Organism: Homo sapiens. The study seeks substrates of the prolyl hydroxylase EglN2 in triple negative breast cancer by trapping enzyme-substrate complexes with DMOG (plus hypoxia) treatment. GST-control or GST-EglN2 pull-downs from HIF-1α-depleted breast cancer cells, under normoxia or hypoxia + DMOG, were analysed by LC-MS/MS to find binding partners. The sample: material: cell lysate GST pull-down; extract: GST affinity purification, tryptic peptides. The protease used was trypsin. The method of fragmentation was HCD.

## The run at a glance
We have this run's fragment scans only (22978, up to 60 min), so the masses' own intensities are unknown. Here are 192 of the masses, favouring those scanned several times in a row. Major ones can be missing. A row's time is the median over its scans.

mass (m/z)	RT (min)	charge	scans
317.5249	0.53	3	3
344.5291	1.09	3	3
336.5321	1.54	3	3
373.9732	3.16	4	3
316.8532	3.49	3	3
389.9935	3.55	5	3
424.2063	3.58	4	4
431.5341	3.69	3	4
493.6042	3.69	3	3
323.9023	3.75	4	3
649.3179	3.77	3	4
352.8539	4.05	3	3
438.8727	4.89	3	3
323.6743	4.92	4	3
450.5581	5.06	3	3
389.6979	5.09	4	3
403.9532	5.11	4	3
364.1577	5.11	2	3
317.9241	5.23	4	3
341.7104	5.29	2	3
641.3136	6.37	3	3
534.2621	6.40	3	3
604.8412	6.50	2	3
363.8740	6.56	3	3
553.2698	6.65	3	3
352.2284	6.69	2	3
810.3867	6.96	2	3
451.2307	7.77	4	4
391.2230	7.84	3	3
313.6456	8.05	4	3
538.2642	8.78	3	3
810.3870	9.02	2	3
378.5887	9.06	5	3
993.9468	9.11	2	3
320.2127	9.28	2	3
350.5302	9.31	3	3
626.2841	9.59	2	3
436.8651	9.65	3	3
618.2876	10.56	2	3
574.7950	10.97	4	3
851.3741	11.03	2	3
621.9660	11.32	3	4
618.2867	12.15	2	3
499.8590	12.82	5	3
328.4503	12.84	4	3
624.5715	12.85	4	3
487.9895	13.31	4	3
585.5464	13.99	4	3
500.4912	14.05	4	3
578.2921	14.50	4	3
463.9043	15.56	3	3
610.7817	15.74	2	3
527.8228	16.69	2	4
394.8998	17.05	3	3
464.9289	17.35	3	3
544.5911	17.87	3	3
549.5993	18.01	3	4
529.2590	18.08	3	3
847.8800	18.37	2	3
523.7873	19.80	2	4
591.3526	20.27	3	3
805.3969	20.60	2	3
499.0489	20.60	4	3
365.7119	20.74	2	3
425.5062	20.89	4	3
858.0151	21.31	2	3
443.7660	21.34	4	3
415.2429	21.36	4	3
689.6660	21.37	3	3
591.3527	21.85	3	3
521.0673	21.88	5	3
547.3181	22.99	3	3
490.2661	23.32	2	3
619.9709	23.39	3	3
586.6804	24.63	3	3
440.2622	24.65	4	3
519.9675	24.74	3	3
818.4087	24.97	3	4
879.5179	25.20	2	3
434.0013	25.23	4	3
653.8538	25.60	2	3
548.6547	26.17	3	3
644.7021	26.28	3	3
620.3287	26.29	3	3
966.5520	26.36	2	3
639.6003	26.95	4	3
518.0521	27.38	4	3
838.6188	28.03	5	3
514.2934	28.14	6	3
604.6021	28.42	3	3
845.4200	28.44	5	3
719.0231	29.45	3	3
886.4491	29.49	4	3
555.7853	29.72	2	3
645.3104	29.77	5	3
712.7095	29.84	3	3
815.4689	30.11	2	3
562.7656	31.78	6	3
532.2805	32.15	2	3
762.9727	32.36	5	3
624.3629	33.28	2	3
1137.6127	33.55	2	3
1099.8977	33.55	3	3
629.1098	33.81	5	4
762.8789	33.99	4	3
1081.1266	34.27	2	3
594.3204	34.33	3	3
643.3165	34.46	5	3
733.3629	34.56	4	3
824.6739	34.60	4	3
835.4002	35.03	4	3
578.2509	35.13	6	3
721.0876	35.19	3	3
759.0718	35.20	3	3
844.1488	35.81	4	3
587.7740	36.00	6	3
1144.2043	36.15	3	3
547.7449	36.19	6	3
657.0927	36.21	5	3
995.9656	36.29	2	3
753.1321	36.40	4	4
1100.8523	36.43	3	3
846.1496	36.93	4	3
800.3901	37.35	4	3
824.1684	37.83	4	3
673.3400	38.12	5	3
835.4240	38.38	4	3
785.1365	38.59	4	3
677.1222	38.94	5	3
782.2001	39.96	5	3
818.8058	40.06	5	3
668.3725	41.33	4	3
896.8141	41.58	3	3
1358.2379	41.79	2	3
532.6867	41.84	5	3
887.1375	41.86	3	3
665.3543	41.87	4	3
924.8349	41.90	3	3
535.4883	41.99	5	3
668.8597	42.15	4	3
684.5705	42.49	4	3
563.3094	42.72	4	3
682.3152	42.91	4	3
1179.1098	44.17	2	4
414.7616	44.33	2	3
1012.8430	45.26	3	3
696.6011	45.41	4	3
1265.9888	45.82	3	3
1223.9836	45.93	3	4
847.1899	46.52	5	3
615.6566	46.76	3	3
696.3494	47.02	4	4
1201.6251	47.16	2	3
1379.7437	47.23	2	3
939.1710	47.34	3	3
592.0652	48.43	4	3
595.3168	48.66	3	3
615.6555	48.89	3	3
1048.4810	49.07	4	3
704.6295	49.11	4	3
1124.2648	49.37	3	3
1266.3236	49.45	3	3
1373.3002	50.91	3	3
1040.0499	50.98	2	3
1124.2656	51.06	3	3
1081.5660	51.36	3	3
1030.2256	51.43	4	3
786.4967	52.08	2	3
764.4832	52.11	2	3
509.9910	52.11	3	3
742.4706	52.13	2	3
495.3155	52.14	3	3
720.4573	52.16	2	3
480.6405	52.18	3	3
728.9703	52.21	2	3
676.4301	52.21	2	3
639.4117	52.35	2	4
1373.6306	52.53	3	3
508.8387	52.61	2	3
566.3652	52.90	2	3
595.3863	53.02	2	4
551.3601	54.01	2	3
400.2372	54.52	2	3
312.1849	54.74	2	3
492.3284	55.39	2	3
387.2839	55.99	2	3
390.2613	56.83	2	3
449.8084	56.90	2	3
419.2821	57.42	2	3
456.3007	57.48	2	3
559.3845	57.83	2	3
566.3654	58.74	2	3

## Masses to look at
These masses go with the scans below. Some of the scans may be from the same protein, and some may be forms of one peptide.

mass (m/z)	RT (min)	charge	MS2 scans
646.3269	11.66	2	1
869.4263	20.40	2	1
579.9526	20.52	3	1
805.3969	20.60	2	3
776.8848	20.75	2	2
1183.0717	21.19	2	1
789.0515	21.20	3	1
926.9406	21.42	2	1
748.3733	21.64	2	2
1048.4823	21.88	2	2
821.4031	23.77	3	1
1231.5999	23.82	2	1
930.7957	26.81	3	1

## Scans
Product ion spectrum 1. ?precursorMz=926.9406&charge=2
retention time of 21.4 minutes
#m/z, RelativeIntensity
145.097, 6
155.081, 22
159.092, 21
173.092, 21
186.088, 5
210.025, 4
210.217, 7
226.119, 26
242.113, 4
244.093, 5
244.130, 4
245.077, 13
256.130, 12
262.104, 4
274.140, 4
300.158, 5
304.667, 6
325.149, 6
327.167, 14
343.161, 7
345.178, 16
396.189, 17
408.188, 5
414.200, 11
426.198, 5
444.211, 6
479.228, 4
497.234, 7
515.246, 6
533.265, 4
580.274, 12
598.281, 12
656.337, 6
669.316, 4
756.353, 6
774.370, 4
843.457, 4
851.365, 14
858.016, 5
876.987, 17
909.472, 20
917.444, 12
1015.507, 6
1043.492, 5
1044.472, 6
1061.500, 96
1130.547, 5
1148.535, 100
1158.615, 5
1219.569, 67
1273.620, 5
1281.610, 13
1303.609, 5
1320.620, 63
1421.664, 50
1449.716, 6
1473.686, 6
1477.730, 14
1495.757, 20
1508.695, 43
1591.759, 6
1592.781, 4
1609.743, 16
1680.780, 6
Ions assigned: 262.10 = y2 +QD; 851.37 = y8; 1061.50 = y10 +PL; 1148.54 = y11 +S; 1219.57 = y12 +A; 1320.62 = y13 +T; 1421.66 = y14 +T; 1508.70 = y15 +S; 1609.74 = y16 +T; 1680.78 = y17 +A; 173.09 = b2 +AT; 244.13 = b3 +A; 345.18 = b4 +T; 1158.62 = b12; 1477.73 = b15 +DGF; 1591.76 = b17 +GG; 244.09 = y2-H2O; 245.08 = y2-NH3; 1043.49 = y10-H2O; 1044.47 = y10-NH3; 1303.61 = y13-NH3; 155.08 = b2-H2O; 226.12 = b3-H2O; 327.17 = b4-H2O; 414.20 = b5-H2O; 515.25 = b6-H2O; 774.37 = b9-H2O; 145.10 = a2; 186.09 = int(GQ); 256.13 = int(ASP); 274.14 = int(TAT)
Best hit: ATATSTTASPLRDGFGGQD (99%)

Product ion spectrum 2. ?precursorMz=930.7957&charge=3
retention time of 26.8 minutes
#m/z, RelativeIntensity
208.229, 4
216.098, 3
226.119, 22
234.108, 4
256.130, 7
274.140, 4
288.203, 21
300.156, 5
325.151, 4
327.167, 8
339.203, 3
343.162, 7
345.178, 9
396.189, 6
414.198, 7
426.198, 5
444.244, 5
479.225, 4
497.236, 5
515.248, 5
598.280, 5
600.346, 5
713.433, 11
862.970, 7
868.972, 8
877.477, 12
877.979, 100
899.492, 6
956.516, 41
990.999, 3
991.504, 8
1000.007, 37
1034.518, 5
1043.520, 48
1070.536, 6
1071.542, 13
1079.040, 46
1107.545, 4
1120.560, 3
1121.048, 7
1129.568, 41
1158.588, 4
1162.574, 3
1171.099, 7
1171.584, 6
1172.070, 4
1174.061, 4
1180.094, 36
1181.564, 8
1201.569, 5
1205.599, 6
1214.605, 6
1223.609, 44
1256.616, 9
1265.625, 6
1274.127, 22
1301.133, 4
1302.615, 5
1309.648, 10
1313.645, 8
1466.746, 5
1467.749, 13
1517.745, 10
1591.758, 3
Ions assigned: 234.11 = y2 +QS; 444.24 = y4 +PL; 600.35 = y5 +R; 713.43 = y6 +L; 899.49 = y8 +GE; 956.52 = y9 +G; 1071.54 = y10 +D; 1256.62 = y12 +GQ; 1313.65 = y13 +G; 1517.75 = y15 +GF; 1000.01 = y19++; 1043.52 = y20++ +S; 1079.04 = y21++ +A; 1129.57 = y22++ +T; 1180.09 = y23++ +T; 1223.61 = y24++ +S; 1274.13 = y25++ +T; 1309.65 = y26++ +A; 345.18 = b4; 1591.76 = b17; 1174.06 = b24++; 216.10 = y2-H2O; 991.00 = y19-H2O++; 991.50 = y19-NH3++; 1034.52 = y20-H2O++; 1070.54 = y21-NH3++; 1120.56 = y22-H2O++; 1121.05 = y22-NH3++; 1171.10 = y23-H2O++; 1171.58 = y23-NH3++; 1214.61 = y24-H2O++; 1265.63 = y25-NH3++; 1301.13 = y26-NH3++; 226.12 = b3-H2O; 327.17 = b4-H2O; 414.20 = b5-H2O; 515.25 = b6-H2O; 256.13 = int(ASP); 274.14 = int(TAT); 300.16 = int(GEL); 339.20 = int(PLQ)
Best hit: ATATSTTASPLRDGFGGQDGGELRPLQS (99%)

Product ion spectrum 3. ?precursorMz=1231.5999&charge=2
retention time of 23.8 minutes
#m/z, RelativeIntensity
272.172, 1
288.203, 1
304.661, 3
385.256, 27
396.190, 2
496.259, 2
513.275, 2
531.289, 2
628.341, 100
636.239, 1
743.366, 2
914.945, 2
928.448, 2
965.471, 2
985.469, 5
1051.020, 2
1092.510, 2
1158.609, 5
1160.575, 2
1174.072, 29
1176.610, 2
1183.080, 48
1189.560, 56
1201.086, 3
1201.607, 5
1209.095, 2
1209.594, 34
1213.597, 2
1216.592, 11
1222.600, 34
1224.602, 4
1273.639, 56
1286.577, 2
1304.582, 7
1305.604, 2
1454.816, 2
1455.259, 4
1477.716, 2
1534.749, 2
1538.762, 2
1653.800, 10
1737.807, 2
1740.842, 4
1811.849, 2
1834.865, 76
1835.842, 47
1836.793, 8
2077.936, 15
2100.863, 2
Against scan 2, this peptide measures about 328.18 Da lighter. Recurring here: that scan's b24++. Shifted by that mass: that scan's y5 to 272.17 (y2 here), y6 to 385.26 (y3 here), y9 to 628.34 (y6 here), y10 to 743.37 (y7 here), y12 to 928.45 (y9 here).
Ions assigned: 272.17 = y2 +RP; 385.26 = y3 +L; 628.34 = y6 +GGE; 743.37 = y7 +D; 928.45 = y9 +GQ; 985.47 = y10 +G; 1189.56 = y12 +GF; 1304.58 = y13 +D; 914.95 = y18++; 965.47 = y19++ +T; 1158.61 = b12; 1273.64 = b13 +D; 1477.72 = b15 +GF; 1534.75 = b16 +G; 1834.87 = b19 +GQD; 2077.94 = b22 +GGE; 1174.07 = b24++ +LR; 1286.58 = y13-H2O; 1653.80 = y16-NH3; 1740.84 = y17-NH3; 1811.85 = y18-NH3; 1222.60 = p-H2O++
Best hit: ATATSTTASPLRDGFGGQDGGELRP (90%)

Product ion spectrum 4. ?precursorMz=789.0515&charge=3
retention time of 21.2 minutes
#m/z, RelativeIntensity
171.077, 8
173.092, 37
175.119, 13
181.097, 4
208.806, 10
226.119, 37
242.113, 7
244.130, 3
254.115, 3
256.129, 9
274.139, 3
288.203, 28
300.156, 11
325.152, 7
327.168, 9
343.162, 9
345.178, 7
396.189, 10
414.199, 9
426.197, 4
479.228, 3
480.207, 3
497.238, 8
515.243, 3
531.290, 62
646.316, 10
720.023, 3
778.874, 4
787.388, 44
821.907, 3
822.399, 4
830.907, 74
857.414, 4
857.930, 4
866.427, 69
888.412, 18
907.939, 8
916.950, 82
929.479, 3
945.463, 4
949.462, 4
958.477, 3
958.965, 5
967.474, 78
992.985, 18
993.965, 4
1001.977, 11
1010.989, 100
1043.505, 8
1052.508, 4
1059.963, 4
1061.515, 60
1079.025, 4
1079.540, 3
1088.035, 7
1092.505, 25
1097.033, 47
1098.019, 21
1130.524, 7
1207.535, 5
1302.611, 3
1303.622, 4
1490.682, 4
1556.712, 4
Relative to scan 3, this peptide measures about 97.05 Da lighter. Shifted by that mass: scan 3's y2 to 175.12 (y1 here), y3 to 288.20 (y2 here), y6 to 531.29 (y5 here), y7 to 646.32 (y6 here), y10 to 888.41 (y9 here).
Ions assigned: 175.12 = y1 +R; 288.20 = y2 +L; 531.29 = y5 +GGE; 646.32 = y6 +D; 888.41 = y9 +GGQ; 1092.51 = y11 +GF; 1207.54 = y12 +D; 787.39 = y15++ +PLR; 830.91 = y16++ +S; 866.43 = y17++ +A; 916.95 = y18++ +T; 967.47 = y19++ +T; 1010.99 = y20++ +S; 1061.52 = y21++ +T; 1097.03 = y22++ +A; 173.09 = b2 +AT; 244.13 = b3 +A; 345.18 = b4 +T; 778.87 = y15-NH3++; 821.91 = y16-H2O++; 822.40 = y16-NH3++; 857.41 = y17-H2O++; 907.94 = y18-H2O++; 958.48 = y19-H2O++; 958.97 = y19-NH3++; 1001.98 = y20-H2O++; 1052.51 = y21-H2O++; 1088.04 = y22-H2O++; 226.12 = b3-H2O; 327.17 = b4-H2O; 414.20 = b5-H2O; 515.24 = b6-H2O; 256.13 = int(ASP); 274.14 = int(TAT); 300.16 = int(GEL)
Best hit: ATATSTTASPLRDGFGGQDGGELR (99%)

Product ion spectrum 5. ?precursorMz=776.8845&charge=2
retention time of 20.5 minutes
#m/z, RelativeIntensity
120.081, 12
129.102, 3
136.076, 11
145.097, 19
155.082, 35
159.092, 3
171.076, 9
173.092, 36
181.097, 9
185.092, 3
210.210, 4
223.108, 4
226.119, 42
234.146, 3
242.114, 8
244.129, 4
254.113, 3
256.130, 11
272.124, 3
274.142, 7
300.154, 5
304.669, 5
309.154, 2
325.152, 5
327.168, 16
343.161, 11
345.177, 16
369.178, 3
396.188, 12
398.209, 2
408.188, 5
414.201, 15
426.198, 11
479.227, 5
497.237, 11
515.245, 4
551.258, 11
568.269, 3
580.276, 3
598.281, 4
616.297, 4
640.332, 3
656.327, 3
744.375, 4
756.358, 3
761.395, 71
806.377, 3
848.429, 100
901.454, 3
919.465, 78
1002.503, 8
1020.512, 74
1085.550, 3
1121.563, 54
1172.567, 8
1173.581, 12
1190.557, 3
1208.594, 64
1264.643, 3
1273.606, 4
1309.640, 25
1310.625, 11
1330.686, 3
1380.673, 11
Relative to scan 1, this peptide measures about 300.11 Da lighter. The peaks in common include scan 1's b2, b3 and b4. Moved by the same mass: scan 1's y8 to 551.26 (y5 here), y10 to 761.40 (y7 here), y11 to 848.43 (y8 here), y12 to 919.47 (y9 here), y13 to 1020.51 (y10 here).
Ions assigned: 223.11 = y2 +FG; 551.26 = y5 +RDG; 761.40 = y7 +PL; 848.43 = y8 +S; 919.47 = y9 +A; 1020.51 = y10 +T; 1121.56 = y11 +T; 1208.59 = y12 +S; 1309.64 = y13 +T; 1380.67 = y14 +A; 173.09 = b2 +AT; 244.13 = b3 +A; 345.18 = b4 +T; 1002.50 = b11; 744.38 = y7-NH3; 901.45 = y9-H2O; 155.08 = b2-H2O; 226.12 = b3-H2O; 327.17 = b4-H2O; 414.20 = b5-H2O; 515.25 = b6-H2O; 616.30 = b7-H2O; 145.10 = a2; 185.09 = int(SP); 256.13 = int(ASP); 274.14 = int(TAT); 120.08 = F immonium
Best hit: ATATSTTASPLRDGFG (99%)

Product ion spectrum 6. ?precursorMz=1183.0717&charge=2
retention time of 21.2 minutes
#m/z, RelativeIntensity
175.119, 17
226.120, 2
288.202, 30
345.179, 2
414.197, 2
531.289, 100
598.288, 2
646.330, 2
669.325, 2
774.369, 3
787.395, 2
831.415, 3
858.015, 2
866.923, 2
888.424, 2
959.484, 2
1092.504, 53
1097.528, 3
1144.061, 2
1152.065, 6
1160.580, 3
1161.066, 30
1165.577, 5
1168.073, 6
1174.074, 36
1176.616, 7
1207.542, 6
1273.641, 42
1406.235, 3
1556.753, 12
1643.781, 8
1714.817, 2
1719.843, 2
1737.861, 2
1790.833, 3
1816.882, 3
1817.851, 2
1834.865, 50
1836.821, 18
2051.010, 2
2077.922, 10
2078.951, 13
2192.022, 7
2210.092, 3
The same neutral mass as scan 4, at another charge and at about the same time. The peaks in common include scan 4's b4, y1, y2, y5, y9, y11, y12 and y15++.
Ions assigned: 175.12 = y1 +R; 288.20 = y2 +L; 531.29 = y5 +GGE; 774.37 = y7 +QD; 888.42 = y9 +GG; 1092.50 = y11 +GF; 1207.54 = y12 +D; 787.40 = y15++ +PLR; 345.18 = b4; 1273.64 = b13; 1719.84 = b18; 1834.87 = b19 +D; 2077.92 = b22 +GGE; 1556.75 = y15-NH3; 1643.78 = y16-NH3; 1714.82 = y17-NH3; 226.12 = b3-H2O; 414.20 = b5-H2O; 1817.85 = b19-NH3; 1174.07 = p-H2O++
Best hit: ATATSTTASPLRDGFGGQDGGELR (90%)

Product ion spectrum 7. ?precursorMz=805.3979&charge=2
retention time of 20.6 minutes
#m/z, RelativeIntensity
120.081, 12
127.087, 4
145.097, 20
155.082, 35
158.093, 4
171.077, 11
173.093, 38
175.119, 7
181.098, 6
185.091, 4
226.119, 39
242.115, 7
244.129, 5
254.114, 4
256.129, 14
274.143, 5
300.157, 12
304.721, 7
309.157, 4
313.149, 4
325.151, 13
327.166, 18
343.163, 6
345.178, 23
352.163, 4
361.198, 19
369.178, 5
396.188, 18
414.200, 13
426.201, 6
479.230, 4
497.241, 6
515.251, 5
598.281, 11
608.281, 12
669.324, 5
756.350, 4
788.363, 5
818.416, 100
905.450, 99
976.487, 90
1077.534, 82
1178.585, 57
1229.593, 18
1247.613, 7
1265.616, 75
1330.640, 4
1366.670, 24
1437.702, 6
Relative to scan 5, the neutral mass is about 57.03 Da heavier. The peaks in common include that scan's b2, b3 and b4. Moved by the same mass: scan 5's y5 to 608.28 (y6 here), y7 to 818.42 (y8 here), y8 to 905.45 (y9 here), y9 to 976.49 (y10 here), y10 to 1077.53 (y11 here).
Ions assigned: 608.28 = y6; 818.42 = y8 +PL; 905.45 = y9 +S; 976.49 = y10 +A; 1077.53 = y11 +T; 1178.59 = y12 +T; 1265.62 = y13 +S; 1366.67 = y14 +T; 1437.70 = y15 +A; 173.09 = b2 +AT; 244.13 = b3 +A; 345.18 = b4 +T; 1247.61 = y13-H2O; 155.08 = b2-H2O; 226.12 = b3-H2O; 327.17 = b4-H2O; 414.20 = b5-H2O; 515.25 = b6-H2O; 145.10 = a2; 185.09 = int(SP); 256.13 = int(ASP); 274.14 = int(TAT); 120.08 = F immonium
Best hit: ATATSTTASPLRDGFGG (99%)

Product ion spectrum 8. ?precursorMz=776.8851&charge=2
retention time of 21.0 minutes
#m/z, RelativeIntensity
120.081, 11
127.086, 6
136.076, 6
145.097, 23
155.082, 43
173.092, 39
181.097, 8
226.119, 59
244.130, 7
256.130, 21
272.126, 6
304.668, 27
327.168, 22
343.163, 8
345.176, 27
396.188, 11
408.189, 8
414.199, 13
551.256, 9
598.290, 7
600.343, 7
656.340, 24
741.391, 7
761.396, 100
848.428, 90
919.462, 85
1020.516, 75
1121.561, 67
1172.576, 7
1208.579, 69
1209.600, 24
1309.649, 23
Same precursor as scan 5. The peaks in common include scan 5's y5, y7, y8, y9, y10, y11, y12 and y13.
Ions assigned: 551.26 = y5; 761.40 = y7 +PL; 848.43 = y8 +S; 919.46 = y9 +A; 1020.52 = y10 +T; 1121.56 = y11 +T; 1208.58 = y12 +S; 1309.65 = y13 +T; 173.09 = b2 +AT; 244.13 = b3 +A; 345.18 = b4 +T; 155.08 = b2-H2O; 226.12 = b3-H2O; 327.17 = b4-H2O; 414.20 = b5-H2O; 145.10 = a2; 256.13 = int(ASP); 120.08 = F immonium
Best hit: ATATSTTASPLRDGFG (99%)

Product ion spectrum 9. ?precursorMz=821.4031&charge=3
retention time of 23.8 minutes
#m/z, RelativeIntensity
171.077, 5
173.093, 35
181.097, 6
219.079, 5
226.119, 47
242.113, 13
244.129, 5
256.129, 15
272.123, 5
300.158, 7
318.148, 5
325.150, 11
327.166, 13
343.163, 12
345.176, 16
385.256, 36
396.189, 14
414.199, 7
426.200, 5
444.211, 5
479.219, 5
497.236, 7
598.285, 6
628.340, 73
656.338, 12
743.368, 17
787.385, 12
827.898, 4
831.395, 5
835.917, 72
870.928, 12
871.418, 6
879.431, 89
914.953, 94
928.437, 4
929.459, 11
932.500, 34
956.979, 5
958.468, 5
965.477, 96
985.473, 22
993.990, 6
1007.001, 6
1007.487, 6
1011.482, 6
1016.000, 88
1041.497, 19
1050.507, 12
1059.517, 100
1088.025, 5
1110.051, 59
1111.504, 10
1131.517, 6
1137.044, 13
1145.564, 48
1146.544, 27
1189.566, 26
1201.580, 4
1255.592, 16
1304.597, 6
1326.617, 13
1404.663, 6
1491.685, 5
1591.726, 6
Same neutral mass as scan 3, in a different charge state and at about the same time. Recurring here: scan 3's y6, y7, y9, y10, y12, y13, y18++ and y19++.
Ions assigned: 385.26 = y3 +LRP; 628.34 = y6 +GGE; 743.37 = y7 +D; 871.42 = y8 +Q; 928.44 = y9 +G; 985.47 = y10 +G; 1189.57 = y12 +GF; 1304.60 = y13 +D; 787.39 = y15++ +LR; 835.92 = y16++ +P; 879.43 = y17++ +S; 914.95 = y18++ +A; 965.48 = y19++ +T; 1016.00 = y20++ +T; 1059.52 = y21++ +S; 1110.05 = y22++ +T; 1145.56 = y23++ +A; 173.09 = b2 +AT; 244.13 = b3 +A; 345.18 = b4 +T; 870.93 = y17-NH3++; 956.98 = y19-NH3++; 1007.00 = y20-H2O++; 1007.49 = y20-NH3++; 1050.51 = y21-H2O++; 1137.04 = y23-NH3++; 226.12 = b3-H2O; 327.17 = b4-H2O; 414.20 = b5-H2O; 256.13 = int(ASP); 300.16 = int(GEL)
Best hit: ATATSTTASPLRDGFGGQDGGELRP (99%)

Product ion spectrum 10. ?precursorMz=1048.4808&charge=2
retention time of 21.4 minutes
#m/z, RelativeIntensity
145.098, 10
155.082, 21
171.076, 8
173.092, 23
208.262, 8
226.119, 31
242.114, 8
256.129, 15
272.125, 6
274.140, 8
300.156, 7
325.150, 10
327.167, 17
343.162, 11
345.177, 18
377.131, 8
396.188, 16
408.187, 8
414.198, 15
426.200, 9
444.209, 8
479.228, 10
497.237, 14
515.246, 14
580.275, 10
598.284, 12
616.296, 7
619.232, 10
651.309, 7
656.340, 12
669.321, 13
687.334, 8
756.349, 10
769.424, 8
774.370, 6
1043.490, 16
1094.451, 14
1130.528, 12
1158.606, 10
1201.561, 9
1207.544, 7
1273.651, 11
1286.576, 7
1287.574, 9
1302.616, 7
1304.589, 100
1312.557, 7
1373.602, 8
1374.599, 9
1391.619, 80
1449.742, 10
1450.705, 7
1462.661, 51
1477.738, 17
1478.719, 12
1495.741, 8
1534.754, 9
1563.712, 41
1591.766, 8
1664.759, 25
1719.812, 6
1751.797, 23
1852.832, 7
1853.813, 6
Relative to scan 1, this peptide measures about 243.08 Da heavier. Recurring here: that scan's b2, b4, b12, b15 and b17. Moved by the same mass: that scan's y8 to 1094.45 (y11 here), y10 to 1304.59 (y13 here), y11 to 1391.62 (y14 here), y12 to 1462.66 (y15 here), y13 to 1563.71 (y16 here).
Ions assigned: 377.13 = y4; 619.23 = y7 +GGQ; 1094.45 = y11; 1207.54 = y12 +L; 1304.59 = y13 +P; 1391.62 = y14 +S; 1462.66 = y15 +A; 1563.71 = y16 +T; 1664.76 = y17 +T; 1751.80 = y18 +S; 1852.83 = y19 +T; 173.09 = b2 +AT; 345.18 = b4 +AT; 1158.61 = b12; 1273.65 = b13 +D; 1477.74 = b15 +GF; 1534.75 = b16 +G; 1591.77 = b17 +G; 1719.81 = b18 +Q; 1286.58 = y13-H2O; 1287.57 = y13-NH3; 1373.60 = y14-H2O; 1374.60 = y14-NH3; 155.08 = b2-H2O; 226.12 = b3-H2O; 327.17 = b4-H2O; 414.20 = b5-H2O; 515.25 = b6-H2O; 616.30 = b7-H2O; 687.33 = b8-H2O; 774.37 = b9-H2O; 145.10 = a2; 1449.74 = a15; 256.13 = int(ASP); 274.14 = int(TAT)
Best hit: ATATSTTASPLRDGFGGQDGGE (99%)

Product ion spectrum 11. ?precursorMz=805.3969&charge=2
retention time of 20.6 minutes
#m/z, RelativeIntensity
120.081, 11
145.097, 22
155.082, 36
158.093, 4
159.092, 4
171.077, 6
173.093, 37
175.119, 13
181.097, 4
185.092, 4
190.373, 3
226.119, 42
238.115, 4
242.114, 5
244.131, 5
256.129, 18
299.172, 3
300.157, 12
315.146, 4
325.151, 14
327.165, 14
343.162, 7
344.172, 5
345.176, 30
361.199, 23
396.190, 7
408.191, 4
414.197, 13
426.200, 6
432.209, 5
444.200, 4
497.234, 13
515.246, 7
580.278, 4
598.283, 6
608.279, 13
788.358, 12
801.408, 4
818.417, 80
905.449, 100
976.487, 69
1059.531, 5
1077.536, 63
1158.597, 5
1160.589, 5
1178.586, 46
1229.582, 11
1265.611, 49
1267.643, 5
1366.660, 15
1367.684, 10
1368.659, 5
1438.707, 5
Same precursor as scan 7 and at about the same time. Shared peaks include scan 7's y6, y8, y9, y10, y11, y12, y13 and y14.
Ions assigned: 608.28 = y6; 818.42 = y8 +PL; 905.45 = y9 +S; 976.49 = y10 +A; 1077.54 = y11 +T; 1178.59 = y12 +T; 1265.61 = y13 +S; 1366.66 = y14 +T; 173.09 = b2 +AT; 244.13 = b3 +A; 345.18 = b4 +T; 432.21 = b5 +S; 1059.53 = y11-H2O; 155.08 = b2-H2O; 226.12 = b3-H2O; 327.17 = b4-H2O; 414.20 = b5-H2O; 515.25 = b6-H2O; 145.10 = a2; 185.09 = int(SP); 256.13 = int(ASP); 120.08 = F immonium
Best hit: ATATSTTASPLRDGFGG (99%)

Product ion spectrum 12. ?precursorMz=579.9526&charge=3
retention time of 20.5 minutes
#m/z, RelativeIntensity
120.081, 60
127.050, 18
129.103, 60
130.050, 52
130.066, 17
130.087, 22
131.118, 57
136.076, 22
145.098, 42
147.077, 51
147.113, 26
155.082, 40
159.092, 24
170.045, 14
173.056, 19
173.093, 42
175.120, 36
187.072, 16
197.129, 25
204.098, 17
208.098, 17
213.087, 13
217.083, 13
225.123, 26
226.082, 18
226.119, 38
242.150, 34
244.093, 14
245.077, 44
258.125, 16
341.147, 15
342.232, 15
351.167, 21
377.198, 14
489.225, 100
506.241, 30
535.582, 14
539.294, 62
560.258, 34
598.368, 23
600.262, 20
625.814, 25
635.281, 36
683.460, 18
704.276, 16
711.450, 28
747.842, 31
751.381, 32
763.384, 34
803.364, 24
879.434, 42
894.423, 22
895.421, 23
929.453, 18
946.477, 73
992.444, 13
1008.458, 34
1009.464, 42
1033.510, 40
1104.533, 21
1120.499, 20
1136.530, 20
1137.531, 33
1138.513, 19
Against scan 1, this peptide measures about 115.03 Da lighter. The peaks in common include that scan's b2. Moved by the same mass: scan 1's y2 to 147.08 (y1 here), y10 to 946.48 (y9 here), y11 to 1033.51 (y10 here).
Ions assigned: 147.08 = y1 +Q; 204.10 = y2 +G; 946.48 = y9; 1033.51 = y10 +S; 173.09 = b2 +AT; 130.05 = y1-NH3; 187.07 = y2-NH3; 244.09 = y3-NH3; 929.45 = y9-NH3; 155.08 = b2-H2O; 226.12 = b3-H2O; 145.10 = a2; 539.29 = int(PLRDG); 120.08 = F immonium
Best hit: ATATSTTASPLRDGFGGQ (90%)

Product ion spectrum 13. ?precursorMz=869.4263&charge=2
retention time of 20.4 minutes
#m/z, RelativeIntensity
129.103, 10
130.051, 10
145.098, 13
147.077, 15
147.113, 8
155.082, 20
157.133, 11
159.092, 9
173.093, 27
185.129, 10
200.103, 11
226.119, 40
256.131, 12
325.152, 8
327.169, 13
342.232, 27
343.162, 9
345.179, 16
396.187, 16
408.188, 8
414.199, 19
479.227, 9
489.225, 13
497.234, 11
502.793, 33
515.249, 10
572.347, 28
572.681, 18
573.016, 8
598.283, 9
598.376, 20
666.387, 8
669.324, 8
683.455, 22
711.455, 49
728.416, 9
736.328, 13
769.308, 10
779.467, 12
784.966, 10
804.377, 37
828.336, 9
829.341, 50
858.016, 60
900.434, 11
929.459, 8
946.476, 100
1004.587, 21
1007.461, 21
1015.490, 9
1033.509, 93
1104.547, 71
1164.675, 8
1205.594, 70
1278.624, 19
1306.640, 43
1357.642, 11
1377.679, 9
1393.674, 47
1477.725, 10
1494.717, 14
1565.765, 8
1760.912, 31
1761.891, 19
The same neutral mass as scan 12, in a different charge state and at about the same time. Shared peaks include scan 12's b2, y1, y9 and y10.
Ions assigned: 147.08 = y1 +Q; 408.19 = y4 +FGG; 946.48 = y9; 1033.51 = y10 +S; 1104.55 = y11 +A; 1205.59 = y12 +T; 1306.64 = y13 +T; 1393.67 = y14 +S; 1494.72 = y15 +T; 1565.77 = y16 +A; 173.09 = b2 +AT; 345.18 = b4 +AT; 1477.73 = b15; 130.05 = y1-NH3; 1015.49 = y10-H2O; 155.08 = b2-H2O; 226.12 = b3-H2O; 327.17 = b4-H2O; 414.20 = b5-H2O; 515.25 = b6-H2O; 145.10 = a2; 256.13 = int(ASP)
Best hit: ATATSTTASPLRDGFGGQ (99%)

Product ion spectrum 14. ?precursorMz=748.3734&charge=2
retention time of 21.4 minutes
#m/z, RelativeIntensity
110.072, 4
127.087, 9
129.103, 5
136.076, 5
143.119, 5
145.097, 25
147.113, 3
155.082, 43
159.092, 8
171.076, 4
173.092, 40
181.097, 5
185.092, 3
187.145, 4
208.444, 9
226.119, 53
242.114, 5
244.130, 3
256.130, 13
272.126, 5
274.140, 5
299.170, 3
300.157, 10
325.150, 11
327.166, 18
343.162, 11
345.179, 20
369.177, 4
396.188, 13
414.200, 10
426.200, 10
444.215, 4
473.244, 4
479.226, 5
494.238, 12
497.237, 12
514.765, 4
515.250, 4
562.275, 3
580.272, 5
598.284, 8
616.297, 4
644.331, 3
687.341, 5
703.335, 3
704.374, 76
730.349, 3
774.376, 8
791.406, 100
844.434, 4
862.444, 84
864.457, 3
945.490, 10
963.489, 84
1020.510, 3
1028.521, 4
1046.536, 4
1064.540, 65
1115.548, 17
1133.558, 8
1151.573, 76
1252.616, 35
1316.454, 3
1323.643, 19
Against scan 5, this peptide measures about 57.02 Da lighter. The peaks in common include scan 5's b2, b3 and b4. Moved by the same mass: scan 5's y5 to 494.24 (y4 here), y7 to 704.37 (y6 here), y8 to 791.41 (y7 here), y9 to 862.44 (y8 here), y10 to 963.49 (y9 here).
Ions assigned: 494.24 = y4; 704.37 = y6 +PL; 791.41 = y7 +S; 862.44 = y8 +A; 963.49 = y9 +T; 1064.54 = y10 +T; 1151.57 = y11 +S; 1252.62 = y12 +T; 1323.64 = y13 +A; 173.09 = b2 +AT; 244.13 = b3 +A; 345.18 = b4 +T; 844.43 = y8-H2O; 945.49 = y9-H2O; 473.24 = y9-H2O++; 1046.54 = y10-H2O; 1133.56 = y11-H2O; 155.08 = b2-H2O; 226.12 = b3-H2O; 327.17 = b4-H2O; 414.20 = b5-H2O; 515.25 = b6-H2O; 616.30 = b7-H2O; 687.34 = b8-H2O; 145.10 = a2; 185.09 = int(SP); 256.13 = int(ASP); 274.14 = int(TAT)
Best hit: ATATSTTASPLRDGF (99%)

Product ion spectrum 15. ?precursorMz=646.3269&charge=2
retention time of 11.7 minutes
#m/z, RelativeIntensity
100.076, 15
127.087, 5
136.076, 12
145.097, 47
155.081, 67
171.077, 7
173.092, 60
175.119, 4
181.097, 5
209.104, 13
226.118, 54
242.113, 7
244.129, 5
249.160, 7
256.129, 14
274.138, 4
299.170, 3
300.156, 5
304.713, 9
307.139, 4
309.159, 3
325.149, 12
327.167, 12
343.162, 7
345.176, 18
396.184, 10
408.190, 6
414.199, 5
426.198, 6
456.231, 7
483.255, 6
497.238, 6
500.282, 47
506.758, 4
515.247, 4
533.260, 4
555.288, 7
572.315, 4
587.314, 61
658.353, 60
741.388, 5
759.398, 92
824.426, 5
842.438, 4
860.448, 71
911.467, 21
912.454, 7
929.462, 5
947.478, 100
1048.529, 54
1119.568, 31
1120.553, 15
Compared with scan 14, this peptide measures about 204.09 Da lighter. The peaks in common include that scan's b2, b3 and b4. Shifted by that mass: that scan's y6 to 500.28 (y4 here), y7 to 587.31 (y5 here), y8 to 658.35 (y6 here), y9 to 759.40 (y7 here), y10 to 860.45 (y8 here).
Ions assigned: 500.28 = y4; 587.31 = y5 +S; 658.35 = y6 +A; 759.40 = y7 +T; 860.45 = y8 +T; 947.48 = y9 +S; 1048.53 = y10 +T; 1119.57 = y11 +A; 173.09 = b2 +AT; 244.13 = b3 +A; 345.18 = b4 +T; 533.26 = b6 +ST; 483.26 = y4-NH3; 741.39 = y7-H2O; 842.44 = y8-H2O; 929.46 = y9-H2O; 155.08 = b2-H2O; 226.12 = b3-H2O; 327.17 = b4-H2O; 414.20 = b5-H2O; 515.25 = b6-H2O; 145.10 = a2; 256.13 = int(ASP); 274.14 = int(TAT)
Best hit: ATATSTTASPLRD (99%)

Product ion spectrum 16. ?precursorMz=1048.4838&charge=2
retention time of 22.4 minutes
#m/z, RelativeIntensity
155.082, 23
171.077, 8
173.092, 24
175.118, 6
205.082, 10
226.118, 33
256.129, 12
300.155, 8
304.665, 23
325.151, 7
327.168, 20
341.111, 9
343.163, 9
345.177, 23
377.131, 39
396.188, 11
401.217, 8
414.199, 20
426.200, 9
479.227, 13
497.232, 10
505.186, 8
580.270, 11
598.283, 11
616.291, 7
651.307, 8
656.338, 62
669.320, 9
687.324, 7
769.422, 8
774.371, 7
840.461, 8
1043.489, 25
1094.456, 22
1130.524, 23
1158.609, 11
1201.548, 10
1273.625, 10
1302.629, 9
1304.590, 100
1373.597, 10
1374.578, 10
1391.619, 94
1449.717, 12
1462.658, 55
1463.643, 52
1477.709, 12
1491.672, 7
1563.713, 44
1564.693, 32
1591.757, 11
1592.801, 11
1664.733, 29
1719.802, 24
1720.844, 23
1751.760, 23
Same precursor as scan 10. Shared peaks include that scan's y4, y11, y13, y14, y15, y16, y17 and y18.
Ions assigned: 205.08 = y2 +GE; 377.13 = y4 +DG; 505.19 = y5 +Q; 1094.46 = y11; 1304.59 = y13 +PL; 1391.62 = y14 +S; 1462.66 = y15 +A; 1563.71 = y16 +T; 1664.73 = y17 +T; 1751.76 = y18 +S; 173.09 = b2 +AT; 345.18 = b4 +AT; 1158.61 = b12; 1273.63 = b13 +D; 1477.71 = b15 +GF; 1591.76 = b17 +GG; 1719.80 = b18 +Q; 1373.60 = y14-H2O; 1374.58 = y14-NH3; 155.08 = b2-H2O; 226.12 = b3-H2O; 327.17 = b4-H2O; 414.20 = b5-H2O; 616.29 = b7-H2O; 687.32 = b8-H2O; 774.37 = b9-H2O; 256.13 = int(ASP)
Best hit: ATATSTTASPLRDGFGGQDGGE (99%)

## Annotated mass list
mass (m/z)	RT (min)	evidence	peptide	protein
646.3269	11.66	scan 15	ATATSTTASPLRD	EGLN2
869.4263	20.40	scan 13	ATATSTTASPLRDGFGGQ	EGLN2
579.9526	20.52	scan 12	ATATSTTASPLRDGFGGQ	EGLN2
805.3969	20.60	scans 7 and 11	ATATSTTASPLRDGFGG	EGLN2
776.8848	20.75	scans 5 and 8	ATATSTTASPLRDGFG	EGLN2
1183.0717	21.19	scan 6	ATATSTTASPLRDGFGGQDGGELR	EGLN2
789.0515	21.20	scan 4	ATATSTTASPLRDGFGGQDGGELR	EGLN2
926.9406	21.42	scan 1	ATATSTTASPLRDGFGGQD	EGLN2
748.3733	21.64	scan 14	ATATSTTASPLRDGF	EGLN2
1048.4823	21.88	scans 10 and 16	ATATSTTASPLRDGFGGQDGGE	EGLN2
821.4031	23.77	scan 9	ATATSTTASPLRDGFGGQDGGELRP	EGLN2
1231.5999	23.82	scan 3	ATATSTTASPLRDGFGGQDGGELRP	EGLN2
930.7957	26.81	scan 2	ATATSTTASPLRDGFGGQDGGELRPLQS	EGLN2

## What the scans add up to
- Scans 1, 2, 3, 4, 5, 6, 7, 8, 9, 10, 11, 12, 13, 14, 15 and 16: 10 peptides of Prolyl hydroxylase EGLN2 (EGLN2, Q96KS0). These scans cover residues 66-93 of its 407 residues.